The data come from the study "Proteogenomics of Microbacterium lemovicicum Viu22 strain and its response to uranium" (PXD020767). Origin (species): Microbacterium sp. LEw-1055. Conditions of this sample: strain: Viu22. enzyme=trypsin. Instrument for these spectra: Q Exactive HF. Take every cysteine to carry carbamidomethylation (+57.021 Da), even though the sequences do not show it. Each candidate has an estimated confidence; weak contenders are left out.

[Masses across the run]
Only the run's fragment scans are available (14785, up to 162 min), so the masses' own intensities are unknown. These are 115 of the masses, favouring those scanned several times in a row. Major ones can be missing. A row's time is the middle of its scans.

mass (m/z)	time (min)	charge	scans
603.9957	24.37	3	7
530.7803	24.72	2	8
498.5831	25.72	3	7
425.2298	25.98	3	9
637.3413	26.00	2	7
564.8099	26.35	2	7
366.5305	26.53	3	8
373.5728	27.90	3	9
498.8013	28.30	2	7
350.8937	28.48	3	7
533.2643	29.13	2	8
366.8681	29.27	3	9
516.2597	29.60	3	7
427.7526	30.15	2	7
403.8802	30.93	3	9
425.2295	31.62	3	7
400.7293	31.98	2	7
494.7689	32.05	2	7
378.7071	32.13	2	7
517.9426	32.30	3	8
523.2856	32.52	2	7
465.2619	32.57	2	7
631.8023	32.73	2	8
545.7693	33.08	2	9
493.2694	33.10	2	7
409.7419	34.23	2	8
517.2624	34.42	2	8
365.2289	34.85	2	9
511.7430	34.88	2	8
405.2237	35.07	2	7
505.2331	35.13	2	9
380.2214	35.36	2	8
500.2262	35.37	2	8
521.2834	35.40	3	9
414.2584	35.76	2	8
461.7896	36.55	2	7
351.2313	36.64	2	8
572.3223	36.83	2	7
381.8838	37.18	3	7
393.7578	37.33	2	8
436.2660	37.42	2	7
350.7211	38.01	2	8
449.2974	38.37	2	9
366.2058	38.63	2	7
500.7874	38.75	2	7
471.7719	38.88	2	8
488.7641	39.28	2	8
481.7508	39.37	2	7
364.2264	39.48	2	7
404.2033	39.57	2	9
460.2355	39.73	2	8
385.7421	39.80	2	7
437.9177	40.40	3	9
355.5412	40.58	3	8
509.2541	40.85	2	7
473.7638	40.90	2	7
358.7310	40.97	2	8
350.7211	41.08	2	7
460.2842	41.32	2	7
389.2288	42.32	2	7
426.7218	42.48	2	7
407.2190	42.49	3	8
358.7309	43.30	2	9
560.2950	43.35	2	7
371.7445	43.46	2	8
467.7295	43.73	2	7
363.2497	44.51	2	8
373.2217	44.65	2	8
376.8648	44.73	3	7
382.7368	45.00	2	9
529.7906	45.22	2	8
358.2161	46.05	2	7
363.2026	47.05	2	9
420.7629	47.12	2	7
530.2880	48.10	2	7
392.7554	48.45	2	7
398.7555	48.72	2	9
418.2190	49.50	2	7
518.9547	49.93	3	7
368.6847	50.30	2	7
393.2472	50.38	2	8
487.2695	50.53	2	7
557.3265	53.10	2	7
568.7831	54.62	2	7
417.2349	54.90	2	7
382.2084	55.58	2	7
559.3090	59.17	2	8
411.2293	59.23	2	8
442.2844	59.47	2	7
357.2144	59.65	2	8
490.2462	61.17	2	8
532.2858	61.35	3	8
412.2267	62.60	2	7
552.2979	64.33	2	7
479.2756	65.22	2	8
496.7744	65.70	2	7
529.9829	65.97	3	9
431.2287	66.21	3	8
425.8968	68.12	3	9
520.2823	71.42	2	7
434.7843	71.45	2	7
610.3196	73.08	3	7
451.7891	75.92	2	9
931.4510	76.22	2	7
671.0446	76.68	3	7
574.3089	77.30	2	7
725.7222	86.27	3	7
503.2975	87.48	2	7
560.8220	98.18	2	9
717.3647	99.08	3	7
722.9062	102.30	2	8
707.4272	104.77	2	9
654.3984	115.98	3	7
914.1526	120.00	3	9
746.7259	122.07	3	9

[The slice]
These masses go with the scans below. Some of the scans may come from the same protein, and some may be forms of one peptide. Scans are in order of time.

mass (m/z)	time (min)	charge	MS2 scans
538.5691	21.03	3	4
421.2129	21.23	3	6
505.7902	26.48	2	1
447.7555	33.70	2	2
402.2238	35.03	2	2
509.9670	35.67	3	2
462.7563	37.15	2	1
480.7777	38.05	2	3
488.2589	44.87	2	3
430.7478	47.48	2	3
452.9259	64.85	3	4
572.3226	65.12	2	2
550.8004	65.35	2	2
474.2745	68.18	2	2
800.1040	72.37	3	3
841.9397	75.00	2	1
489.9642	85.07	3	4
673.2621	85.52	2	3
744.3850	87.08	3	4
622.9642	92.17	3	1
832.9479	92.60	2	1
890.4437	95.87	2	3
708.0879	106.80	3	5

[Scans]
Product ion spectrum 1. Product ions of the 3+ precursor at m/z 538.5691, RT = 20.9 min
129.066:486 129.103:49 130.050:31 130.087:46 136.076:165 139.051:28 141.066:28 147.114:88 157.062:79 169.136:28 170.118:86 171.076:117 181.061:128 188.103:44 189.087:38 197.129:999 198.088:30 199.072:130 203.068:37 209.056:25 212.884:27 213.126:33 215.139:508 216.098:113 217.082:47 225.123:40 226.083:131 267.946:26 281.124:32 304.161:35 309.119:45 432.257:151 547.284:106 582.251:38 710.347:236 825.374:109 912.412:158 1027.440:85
Best candidate: EIENTDSDYDREK (0.99)
Explained peaks:
  129.10 y1-H2O
  130.09 y1-NH3
  136.08 immonium Y
  147.11 y1
  215.14 a2
  225.12 b2-H2O
  432.26 y3
  547.28 y4
  710.35 y5
  825.37 y6
  912.41 y7
  1027.44 y8

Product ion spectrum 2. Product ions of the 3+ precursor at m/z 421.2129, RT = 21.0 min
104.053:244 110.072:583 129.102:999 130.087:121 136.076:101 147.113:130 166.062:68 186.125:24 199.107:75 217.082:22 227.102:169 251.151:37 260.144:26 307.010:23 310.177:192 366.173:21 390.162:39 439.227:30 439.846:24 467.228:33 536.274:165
Best candidate: MKTDIHPEYK (0.99)
Explained peaks:
  104.05 immonium M
  110.07 immonium H
  129.10 y1-H2O
  130.09 y1-NH3
  136.08 immonium Y
  147.11 y1
  199.11 PE-CO internal
  217.08 TD internal
  227.10 PE internal
  251.15 IH internal
  260.14 b2
  310.18 y2
  439.23 y3
  467.23 TDIH internal
  536.27 y4

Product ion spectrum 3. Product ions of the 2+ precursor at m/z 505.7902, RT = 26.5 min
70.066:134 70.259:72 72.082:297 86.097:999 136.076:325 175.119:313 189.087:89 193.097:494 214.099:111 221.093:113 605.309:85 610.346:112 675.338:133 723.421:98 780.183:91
Best candidate: STVLGHIQR (0.99)
Explained peaks:
  72.08 immonium V
  86.10 immonium L/I
  175.12 y1
  189.09 b2
  610.35 y5
  723.42 y6

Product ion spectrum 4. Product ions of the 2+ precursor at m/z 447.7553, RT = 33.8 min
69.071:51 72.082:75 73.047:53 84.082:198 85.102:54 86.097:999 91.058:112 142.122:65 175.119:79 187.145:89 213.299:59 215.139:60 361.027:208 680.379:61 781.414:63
Best candidate: ITGSVYVR (0.90)
Explained peaks:
  72.08 immonium V
  86.10 immonium L/I
  175.12 y1
  187.15 a2
  215.14 b2
  680.38 y6
  781.41 y7

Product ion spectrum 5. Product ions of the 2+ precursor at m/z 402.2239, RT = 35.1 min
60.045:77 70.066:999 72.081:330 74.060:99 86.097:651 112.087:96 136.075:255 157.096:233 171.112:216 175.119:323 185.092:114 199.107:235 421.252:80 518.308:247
Best candidate: TPSPVFR (0.98)
Explained peaks:
  60.05 immonium S
  70.07 immonium P
  72.08 immonium V
  74.06 a1
  112.09 immonium R-NH3
  157.10 PS-CO internal
  171.11 a2
  175.12 y1
  185.09 PS internal
  199.11 b2
  421.25 y3
  518.31 y4

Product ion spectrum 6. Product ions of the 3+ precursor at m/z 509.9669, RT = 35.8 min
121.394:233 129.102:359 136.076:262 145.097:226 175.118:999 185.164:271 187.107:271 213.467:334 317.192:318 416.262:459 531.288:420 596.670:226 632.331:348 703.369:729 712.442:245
Best candidate: AGKKDVLIATDVAAR (0.99)
Explained peaks:
  175.12 y1
  317.19 y3
  416.26 y4
  531.29 y5
  632.33 y6
  703.37 y7
  712.44 b7

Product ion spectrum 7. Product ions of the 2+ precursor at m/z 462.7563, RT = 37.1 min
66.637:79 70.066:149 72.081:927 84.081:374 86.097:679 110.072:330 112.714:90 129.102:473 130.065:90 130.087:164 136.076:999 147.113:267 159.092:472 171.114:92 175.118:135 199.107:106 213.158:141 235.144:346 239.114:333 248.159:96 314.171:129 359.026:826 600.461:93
Best candidate: unidentified

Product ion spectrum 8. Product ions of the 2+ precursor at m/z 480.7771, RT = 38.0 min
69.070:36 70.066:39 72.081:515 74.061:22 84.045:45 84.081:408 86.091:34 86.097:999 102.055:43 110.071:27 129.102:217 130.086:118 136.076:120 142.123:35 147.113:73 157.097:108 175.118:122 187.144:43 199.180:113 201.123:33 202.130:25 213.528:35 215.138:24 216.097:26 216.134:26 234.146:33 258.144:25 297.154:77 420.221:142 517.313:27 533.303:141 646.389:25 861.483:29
Best candidate: VGGTILGTSR (0.99)
Explained peaks:
  72.08 immonium V
  74.06 immonium T
  86.10 immonium L/I
  129.10 a2
  157.10 b2
  175.12 y1
  187.14 TI-CO internal
  215.14 TI internal
  216.10 GGT internal
  297.15 b4-H2O
  420.22 y4
  533.30 y5
  646.39 y6
  861.48 y9

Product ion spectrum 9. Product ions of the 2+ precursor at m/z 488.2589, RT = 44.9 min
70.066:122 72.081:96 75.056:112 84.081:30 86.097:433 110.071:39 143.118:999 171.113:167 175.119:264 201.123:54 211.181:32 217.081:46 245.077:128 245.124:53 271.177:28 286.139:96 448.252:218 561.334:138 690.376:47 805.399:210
Best candidate: GIDEISVSR (0.99)
Explained peaks:
  72.08 immonium V
  86.10 immonium L/I
  143.12 a2
  171.11 b2
  175.12 y1
  201.12 IS internal
  217.08 DE-CO internal
  245.08 DE internal
  245.12 y2-NH3
  286.14 b3
  448.25 y4
  561.33 y5
  690.38 y6
  805.40 y7

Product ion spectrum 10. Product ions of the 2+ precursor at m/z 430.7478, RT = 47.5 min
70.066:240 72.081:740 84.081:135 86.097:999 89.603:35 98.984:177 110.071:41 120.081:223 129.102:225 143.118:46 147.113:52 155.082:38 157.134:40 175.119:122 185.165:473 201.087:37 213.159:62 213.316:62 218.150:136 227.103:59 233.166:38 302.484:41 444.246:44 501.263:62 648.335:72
Best candidate: VLFGPEAK (0.99)
Explained peaks:
  70.07 immonium P
  72.08 immonium V
  84.08 immonium K-NH3
  86.10 immonium L/I
  120.08 immonium F
  129.10 y1-H2O
  147.11 y1
  155.08 GP internal
  185.17 a2
  201.09 EA internal
  213.16 b2
  218.15 y2
  227.10 PE internal
  444.25 y4
  501.26 y5
  648.34 y6

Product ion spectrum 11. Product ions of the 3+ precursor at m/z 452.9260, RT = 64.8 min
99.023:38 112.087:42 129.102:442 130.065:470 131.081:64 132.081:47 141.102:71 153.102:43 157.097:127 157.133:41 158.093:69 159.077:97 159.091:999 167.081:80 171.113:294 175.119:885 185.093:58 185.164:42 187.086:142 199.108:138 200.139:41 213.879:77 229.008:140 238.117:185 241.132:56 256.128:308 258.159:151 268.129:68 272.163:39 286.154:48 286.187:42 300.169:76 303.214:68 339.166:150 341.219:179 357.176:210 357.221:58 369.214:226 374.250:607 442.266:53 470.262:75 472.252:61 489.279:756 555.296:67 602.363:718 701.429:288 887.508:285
Best candidate: TPSAIWVIDAKR (0.99)
Explained peaks:
  112.09 immonium R-NH3
  131.08 SA-CO internal
  157.10 PS-CO internal
  158.09 y1-NH3
  159.08 SA internal
  159.09 immonium W
  167.08 PS-H2O internal
  171.11 a2
  175.12 y1
  185.09 PS internal
  199.11 b2
  200.14 AK internal
  238.12 PSA-H2O internal
  256.13 PSA internal
  258.16 WV-CO internal
  268.13 b3-H2O
  286.15 WV internal
  286.19 y2-NH3
  300.17 IW internal
  303.21 y2
  339.17 b4-H2O
  357.18 b4
  357.22 y3-NH3
  369.21 PSAI internal
  374.25 y3
  442.27 a5
  470.26 b5
  472.25 y4-NH3
  489.28 y4
  555.30 PSAIW internal
  602.36 y5
  701.43 y6
  887.51 y7

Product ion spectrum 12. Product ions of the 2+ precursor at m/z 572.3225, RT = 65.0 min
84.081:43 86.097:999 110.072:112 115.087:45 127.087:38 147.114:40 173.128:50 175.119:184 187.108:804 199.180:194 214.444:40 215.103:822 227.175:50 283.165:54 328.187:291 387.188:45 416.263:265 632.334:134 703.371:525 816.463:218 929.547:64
Against scan 6, this peptide measures about 384.25 Da lighter. The peaks in common include scan 6's y1, y4, y6 and y7. Moved by the same mass: that scan's b7 to 328.19 (b3 here).
Best candidate: DVLIATDVAAR (0.99)
Explained peaks:
  86.10 immonium L/I
  175.12 y1
  187.11 a2
  199.18 LI-CO internal
  215.10 b2
  227.18 LI internal
  328.19 b3
  387.19 ATDV internal
  416.26 y4
  632.33 y6
  703.37 y7
  816.46 y8
  929.55 y9

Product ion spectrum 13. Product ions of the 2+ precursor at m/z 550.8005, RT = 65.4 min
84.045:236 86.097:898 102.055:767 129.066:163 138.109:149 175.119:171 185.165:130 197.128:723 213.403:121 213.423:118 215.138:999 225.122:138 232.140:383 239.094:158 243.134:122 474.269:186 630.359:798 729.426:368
Best candidate: EIEVGVLEGR (0.99)
Explained peaks:
  84.05 immonium E-H2O
  86.10 immonium L/I
  102.06 a1
  175.12 y1
  215.14 a2
  225.12 b2-H2O
  232.14 y2
  243.13 b2
  474.27 y4
  630.36 y6
  729.43 y7

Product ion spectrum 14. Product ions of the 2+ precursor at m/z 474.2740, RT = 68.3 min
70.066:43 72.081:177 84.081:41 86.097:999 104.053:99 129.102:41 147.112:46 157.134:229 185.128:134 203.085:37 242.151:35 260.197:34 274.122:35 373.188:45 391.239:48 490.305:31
Best candidate: IAMAAVMLK (0.99)
Explained peaks:
  72.08 immonium V
  84.08 immonium K-NH3
  86.10 immonium L/I
  104.05 immonium M
  129.10 y1-H2O
  147.11 y1
  157.13 a2
  185.13 b2
  203.09 AM internal
  242.15 AAV internal
  260.20 y2
  274.12 AMA internal
  373.19 MAAV internal
  391.24 y3
  490.31 y4

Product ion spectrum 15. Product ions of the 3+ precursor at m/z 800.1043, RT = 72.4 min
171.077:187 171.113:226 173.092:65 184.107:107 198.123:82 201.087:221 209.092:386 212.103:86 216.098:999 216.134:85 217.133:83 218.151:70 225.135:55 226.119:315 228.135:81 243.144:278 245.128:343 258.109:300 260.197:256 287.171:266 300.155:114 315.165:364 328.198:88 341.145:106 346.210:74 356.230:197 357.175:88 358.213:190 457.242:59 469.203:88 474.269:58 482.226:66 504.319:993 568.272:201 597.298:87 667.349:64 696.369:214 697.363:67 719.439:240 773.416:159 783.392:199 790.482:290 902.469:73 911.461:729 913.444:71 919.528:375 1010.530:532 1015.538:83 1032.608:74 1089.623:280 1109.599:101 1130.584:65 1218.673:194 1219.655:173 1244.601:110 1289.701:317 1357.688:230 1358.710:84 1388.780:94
Best candidate: SGAVKPNEQVVAEGLEASKPFIK (0.99)
Explained peaks:
  171.11 AV internal
  173.09 AE-CO internal
  184.11 PN-CO internal
  198.12 SK-H2O internal
  201.09 AE internal
  212.10 PN internal
  216.10 b3
  216.13 SK internal
  217.13 PF-CO internal
  228.14 QV internal
  245.13 PF internal
  258.11 EQ internal
  260.20 y2
  287.17 a4
  300.16 VAE internal
  315.17 b4
  341.15 PNE internal
  356.23 GAVK internal
  357.18 EQV internal
  358.21 PFI internal
  469.20 PNEQ internal
  504.32 y4
  568.27 PNEQV internal
  719.44 y6
  783.39 b8
  790.48 y7
  911.46 b9
  919.53 y8
  1010.53 b10
  1032.61 y9
  1089.62 y10
  1109.60 b11
  1218.67 y11
  1289.70 y12
  1388.78 y13

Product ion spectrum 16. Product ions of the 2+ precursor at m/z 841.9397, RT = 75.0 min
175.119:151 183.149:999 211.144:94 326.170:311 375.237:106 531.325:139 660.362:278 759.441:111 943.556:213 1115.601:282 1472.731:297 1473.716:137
Best candidate: PIDQNGDALVEGVSIR (0.99)
Explained peaks:
  175.12 y1
  183.15 a2
  211.14 b2
  326.17 b3
  375.24 y3
  531.33 y5
  660.36 y6
  759.44 y7
  943.56 y9
  1115.60 y11
  1472.73 y14

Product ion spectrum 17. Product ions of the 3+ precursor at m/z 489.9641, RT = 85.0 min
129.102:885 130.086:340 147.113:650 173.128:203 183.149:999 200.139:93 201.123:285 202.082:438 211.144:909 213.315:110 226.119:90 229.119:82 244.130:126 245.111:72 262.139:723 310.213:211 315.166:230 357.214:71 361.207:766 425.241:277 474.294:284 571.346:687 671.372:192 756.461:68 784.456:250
Best candidate: ISNIKDLLPIVDK (0.99)
Explained peaks:
  129.10 y1-H2O
  130.09 y1-NH3
  147.11 y1
  173.13 a2
  183.15 LP-CO internal
  201.12 b2
  202.08 SN internal
  211.14 LP internal
  229.12 DL internal
  244.13 y2-H2O
  245.11 y2-NH3
  262.14 y2
  310.21 PIV internal
  315.17 b3
  357.21 IKD internal
  361.21 y3
  425.24 PIVD internal
  474.29 y4
  571.35 y5
  671.37 b6
  756.46 a7
  784.46 b7

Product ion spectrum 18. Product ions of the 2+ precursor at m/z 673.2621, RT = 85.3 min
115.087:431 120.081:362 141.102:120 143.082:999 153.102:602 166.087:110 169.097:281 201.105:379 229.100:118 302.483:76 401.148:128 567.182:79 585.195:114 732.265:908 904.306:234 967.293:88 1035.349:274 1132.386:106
Best candidate: AAAPMGDPSGGMDF + a sodium ion in place of a proton (+21.982 Da) (site open) (0.40)
Explained peaks:
  115.09 a2
  120.08 immonium F
  141.10 AP-CO internal
  143.08 b2
  166.09 y1
  169.10 AP internal
  201.11 PM-CO internal
  229.10 PM internal
  401.15 PMGD internal
  567.18 PSGGMD[Cation:Na] internal
  732.27 y7
  904.31 y9
  1035.35 y10
  1132.39 y11

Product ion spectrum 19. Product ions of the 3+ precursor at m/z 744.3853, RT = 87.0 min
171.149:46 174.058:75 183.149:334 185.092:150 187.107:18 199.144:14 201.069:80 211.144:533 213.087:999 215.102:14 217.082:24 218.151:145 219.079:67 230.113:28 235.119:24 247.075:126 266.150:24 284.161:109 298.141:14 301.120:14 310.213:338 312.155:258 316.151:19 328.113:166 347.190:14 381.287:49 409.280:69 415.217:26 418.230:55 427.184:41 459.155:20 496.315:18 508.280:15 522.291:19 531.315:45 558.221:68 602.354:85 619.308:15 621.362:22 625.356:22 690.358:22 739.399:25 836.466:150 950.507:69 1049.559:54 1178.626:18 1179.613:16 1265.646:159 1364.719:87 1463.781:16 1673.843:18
Best candidate: MDPDVPLVVSEVNPHAIAEAK (0.99)
Explained peaks:
  218.15 y2
  219.08 a2
  247.08 b2
  298.14 VSE-H2O internal
  310.21 VPL internal
  312.16 PDV internal
  316.15 VSE internal
  328.11 DPD internal
  347.19 y3
  409.28 VPLV internal
  415.22 VVSE internal
  418.23 y4
  427.18 DPDV internal
  459.16 b4
  496.32 PLVVS internal
  522.29 PDVPL internal
  531.32 y5
  558.22 b5
  602.35 y6
  621.36 PDVPLV internal
  625.36 PLVVSE internal
  739.40 y7
  836.47 y8
  950.51 y9
  1049.56 y10
  1178.63 y11
  1265.65 y12
  1364.72 y13
  1463.78 y14

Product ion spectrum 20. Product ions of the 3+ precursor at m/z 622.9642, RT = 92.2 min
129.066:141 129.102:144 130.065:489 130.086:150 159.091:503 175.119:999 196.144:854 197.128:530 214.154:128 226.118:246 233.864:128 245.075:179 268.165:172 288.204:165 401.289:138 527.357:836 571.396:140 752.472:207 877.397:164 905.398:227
Best candidate: unknown

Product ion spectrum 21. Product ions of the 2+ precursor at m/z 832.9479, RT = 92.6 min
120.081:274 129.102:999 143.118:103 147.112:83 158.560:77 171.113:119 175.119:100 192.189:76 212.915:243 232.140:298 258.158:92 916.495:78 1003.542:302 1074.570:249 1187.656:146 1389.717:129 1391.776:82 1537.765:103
Best candidate: KFSDLASEVTLLEGR (0.99)
Explained peaks:
  120.08 immonium F
  175.12 y1
  232.14 y2
  258.16 b2-H2O
  916.50 y8
  1003.54 y9
  1074.57 y10
  1187.66 y11
  1389.72 y13

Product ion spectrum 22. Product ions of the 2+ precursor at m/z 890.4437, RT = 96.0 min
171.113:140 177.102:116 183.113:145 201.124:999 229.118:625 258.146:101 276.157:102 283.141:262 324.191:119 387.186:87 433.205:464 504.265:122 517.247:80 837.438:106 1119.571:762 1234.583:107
Best candidate: EVLGFDPGQSFVVEEK (0.90)
Explained peaks:
  171.11 LG internal
  201.12 a2
  229.12 b2
  258.15 y2-H2O
  276.16 y2
  283.14 PGQ internal
  324.19 b3-H2O
  387.19 y3-H2O
  504.27 y4
  837.44 y7
  1119.57 y10

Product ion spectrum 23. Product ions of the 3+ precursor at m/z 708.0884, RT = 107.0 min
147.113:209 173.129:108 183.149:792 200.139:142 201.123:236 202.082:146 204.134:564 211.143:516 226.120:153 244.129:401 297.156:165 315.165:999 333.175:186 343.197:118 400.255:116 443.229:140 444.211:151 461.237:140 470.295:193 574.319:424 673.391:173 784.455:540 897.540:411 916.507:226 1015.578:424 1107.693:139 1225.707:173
Against scan 17, this peptide measures about 654.37 Da heavier. Recurring here: scan 17's b2, b3, b7 and y1. Shifted by that mass: that scan's y2 to 916.51 (y8 here), y3 to 1015.58 (y9 here), y5 to 1225.71 (y11 here).
Best candidate: ISNIKDLLPIVDKVIQEGK (0.99)
Explained peaks:
  147.11 y1
  173.13 a2
  183.15 LP-CO internal
  201.12 b2
  202.08 SN internal
  204.13 y2
  211.14 LP internal
  244.13 KD internal
  297.16 b3-H2O
  315.17 b3
  333.18 y3
  343.20 VDK internal
  443.23 y4-H2O
  444.21 y4-NH3
  461.24 y4
  470.30 IKDL internal
  574.32 y5
  673.39 y6
  784.46 b7
  897.54 b8
  916.51 y8
  1015.58 y9
  1225.71 y11

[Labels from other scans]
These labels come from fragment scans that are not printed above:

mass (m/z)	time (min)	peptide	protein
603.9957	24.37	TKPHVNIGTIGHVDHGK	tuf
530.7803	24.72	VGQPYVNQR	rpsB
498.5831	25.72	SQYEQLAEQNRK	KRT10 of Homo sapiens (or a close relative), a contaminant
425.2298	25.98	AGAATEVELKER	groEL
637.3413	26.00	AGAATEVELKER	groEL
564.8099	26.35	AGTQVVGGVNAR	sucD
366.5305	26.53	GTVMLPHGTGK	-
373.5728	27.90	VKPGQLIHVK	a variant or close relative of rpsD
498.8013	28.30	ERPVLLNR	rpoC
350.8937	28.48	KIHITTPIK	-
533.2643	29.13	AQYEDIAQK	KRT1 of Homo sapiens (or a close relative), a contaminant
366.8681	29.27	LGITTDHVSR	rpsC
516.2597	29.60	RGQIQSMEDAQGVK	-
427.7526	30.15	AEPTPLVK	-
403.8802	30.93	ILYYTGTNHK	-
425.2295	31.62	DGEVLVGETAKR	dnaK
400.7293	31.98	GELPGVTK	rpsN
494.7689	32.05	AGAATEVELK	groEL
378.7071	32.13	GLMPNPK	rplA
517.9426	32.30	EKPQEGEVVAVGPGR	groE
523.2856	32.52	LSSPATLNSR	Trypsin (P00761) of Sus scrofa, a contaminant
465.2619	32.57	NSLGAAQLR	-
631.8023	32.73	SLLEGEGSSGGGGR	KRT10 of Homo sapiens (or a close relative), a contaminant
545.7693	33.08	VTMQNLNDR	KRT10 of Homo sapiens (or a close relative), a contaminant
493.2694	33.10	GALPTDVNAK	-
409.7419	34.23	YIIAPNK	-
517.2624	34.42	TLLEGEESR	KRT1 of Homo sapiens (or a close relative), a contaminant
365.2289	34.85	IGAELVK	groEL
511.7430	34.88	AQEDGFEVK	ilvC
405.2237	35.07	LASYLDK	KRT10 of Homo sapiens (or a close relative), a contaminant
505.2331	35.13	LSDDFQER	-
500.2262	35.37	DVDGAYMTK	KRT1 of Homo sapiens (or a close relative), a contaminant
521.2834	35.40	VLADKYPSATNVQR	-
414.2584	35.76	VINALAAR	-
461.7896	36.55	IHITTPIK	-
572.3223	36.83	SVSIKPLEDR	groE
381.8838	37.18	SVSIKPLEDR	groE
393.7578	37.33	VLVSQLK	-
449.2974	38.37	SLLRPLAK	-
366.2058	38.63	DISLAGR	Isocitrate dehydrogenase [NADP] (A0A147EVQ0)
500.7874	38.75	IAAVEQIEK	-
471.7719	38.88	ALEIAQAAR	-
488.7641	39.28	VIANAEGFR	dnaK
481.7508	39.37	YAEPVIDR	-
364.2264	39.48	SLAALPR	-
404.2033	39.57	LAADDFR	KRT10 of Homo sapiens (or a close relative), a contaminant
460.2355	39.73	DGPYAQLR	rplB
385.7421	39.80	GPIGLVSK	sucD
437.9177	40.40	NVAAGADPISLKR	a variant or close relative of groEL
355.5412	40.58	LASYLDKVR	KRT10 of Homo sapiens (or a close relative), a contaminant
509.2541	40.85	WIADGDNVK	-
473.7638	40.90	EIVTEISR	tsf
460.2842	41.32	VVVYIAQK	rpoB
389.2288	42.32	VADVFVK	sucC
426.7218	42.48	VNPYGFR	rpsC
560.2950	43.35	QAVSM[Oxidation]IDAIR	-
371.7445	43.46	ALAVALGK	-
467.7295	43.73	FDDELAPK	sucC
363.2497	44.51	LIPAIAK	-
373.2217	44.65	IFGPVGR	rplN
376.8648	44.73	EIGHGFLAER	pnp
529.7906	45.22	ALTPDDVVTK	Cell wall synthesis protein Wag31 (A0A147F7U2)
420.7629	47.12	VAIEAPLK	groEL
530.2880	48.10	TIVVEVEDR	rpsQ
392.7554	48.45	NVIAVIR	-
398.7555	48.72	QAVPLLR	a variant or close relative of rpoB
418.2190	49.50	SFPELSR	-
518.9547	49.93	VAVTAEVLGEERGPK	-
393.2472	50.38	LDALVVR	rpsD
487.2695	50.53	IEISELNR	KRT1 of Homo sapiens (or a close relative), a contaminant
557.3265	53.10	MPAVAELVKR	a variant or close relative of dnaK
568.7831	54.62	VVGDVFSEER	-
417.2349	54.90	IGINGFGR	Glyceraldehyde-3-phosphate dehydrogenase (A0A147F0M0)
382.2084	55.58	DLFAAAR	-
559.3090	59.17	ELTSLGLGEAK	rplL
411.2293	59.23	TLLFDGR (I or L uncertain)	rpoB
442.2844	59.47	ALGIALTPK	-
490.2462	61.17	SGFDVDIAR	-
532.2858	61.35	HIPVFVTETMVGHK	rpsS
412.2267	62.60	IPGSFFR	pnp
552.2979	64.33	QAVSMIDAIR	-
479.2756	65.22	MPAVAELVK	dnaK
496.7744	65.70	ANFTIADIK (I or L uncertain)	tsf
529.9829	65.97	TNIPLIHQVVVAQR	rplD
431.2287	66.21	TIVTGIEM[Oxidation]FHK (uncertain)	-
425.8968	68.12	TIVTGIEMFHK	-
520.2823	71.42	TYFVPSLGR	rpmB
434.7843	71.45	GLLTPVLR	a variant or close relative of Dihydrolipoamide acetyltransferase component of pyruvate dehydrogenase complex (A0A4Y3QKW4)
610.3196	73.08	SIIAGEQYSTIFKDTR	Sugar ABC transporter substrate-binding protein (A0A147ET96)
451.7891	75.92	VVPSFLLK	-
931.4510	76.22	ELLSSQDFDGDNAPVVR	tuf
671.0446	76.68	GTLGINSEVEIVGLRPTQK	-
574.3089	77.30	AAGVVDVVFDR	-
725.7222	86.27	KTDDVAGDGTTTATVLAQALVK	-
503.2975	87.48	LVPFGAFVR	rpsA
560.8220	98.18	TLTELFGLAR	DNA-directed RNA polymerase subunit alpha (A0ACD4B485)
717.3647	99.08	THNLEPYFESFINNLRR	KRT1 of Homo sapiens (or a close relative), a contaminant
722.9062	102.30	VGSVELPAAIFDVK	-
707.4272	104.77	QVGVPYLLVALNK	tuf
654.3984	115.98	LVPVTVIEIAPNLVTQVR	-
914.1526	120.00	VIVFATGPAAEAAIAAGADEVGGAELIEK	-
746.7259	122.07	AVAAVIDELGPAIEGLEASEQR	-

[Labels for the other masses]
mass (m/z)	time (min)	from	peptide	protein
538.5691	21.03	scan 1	EIENTDSDYDREK	groEL
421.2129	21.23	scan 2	MKTDIHPEYK	rpmE2
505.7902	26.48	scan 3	STVLGHIQR	pfkA
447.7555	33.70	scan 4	ITGSVYVR	-
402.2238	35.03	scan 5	TPSPVFR	upp
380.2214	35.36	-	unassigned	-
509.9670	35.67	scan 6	AGKKDVLIATDVAAR	RNA helicase (A0A147EZJ6)
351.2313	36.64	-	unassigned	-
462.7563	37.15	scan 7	unassigned	-
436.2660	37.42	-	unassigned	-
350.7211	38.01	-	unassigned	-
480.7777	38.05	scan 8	VGGTILGTSR	pfkA
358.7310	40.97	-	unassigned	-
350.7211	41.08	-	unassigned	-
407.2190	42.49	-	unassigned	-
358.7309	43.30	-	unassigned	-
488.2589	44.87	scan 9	GIDEISVSR	-
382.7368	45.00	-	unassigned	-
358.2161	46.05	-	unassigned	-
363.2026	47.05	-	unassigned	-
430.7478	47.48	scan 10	VLFGPEAK	pheS
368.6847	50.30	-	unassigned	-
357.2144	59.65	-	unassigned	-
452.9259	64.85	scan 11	TPSAIWVIDAKR	-
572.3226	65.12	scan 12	DVLIATDVAAR	RNA helicase (A0A147EZJ6)
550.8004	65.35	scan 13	EIEVGVLEGR	-
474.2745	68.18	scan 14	IAMAAVMLK	-
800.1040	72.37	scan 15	SGAVKPNEQVVAEGLEASKPFIK	-
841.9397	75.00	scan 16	PIDQNGDALVEGVSIR	-
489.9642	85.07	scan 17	ISNIKDLLPIVDK	groEL
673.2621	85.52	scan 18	AAAPMGDPSGGMDF plus a sodium ion in place of a proton (+21.982 Da), site not determined (only a guess)	a variant or close relative of groEL, if the peptide is right
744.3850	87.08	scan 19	MDPDVPLVVSEVNPHAIAEAK	-
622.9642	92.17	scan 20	unassigned	-
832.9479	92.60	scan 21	KFSDLASEVTLLEGR	-
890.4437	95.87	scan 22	EVLGFDPGQSFVVEEK	-
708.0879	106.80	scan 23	ISNIKDLLPIVDKVIQEGK	groEL

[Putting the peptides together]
- Scans 1, 17 and 23: 3 peptides of Chaperonin GroEL (groEL, A0A147FBV7, Microbacterium testaceum). These scans cover residues 225-243 and 350-362 of its 539 residues. Scan 18 may belong here too.
- Scans 3 and 8: 2 peptides of ATP-dependent 6-phosphofructokinase (pfkA, A0A147F7V4, Microbacterium testaceum). These scans cover residues 63-72 and 267-275 of its 342 residues.
- Scans 6 and 12: 2 peptides of RNA helicase (NS220_04030, A0A147EZJ6, Microbacterium testaceum). These scans cover residues 291-305 of its 487 residues.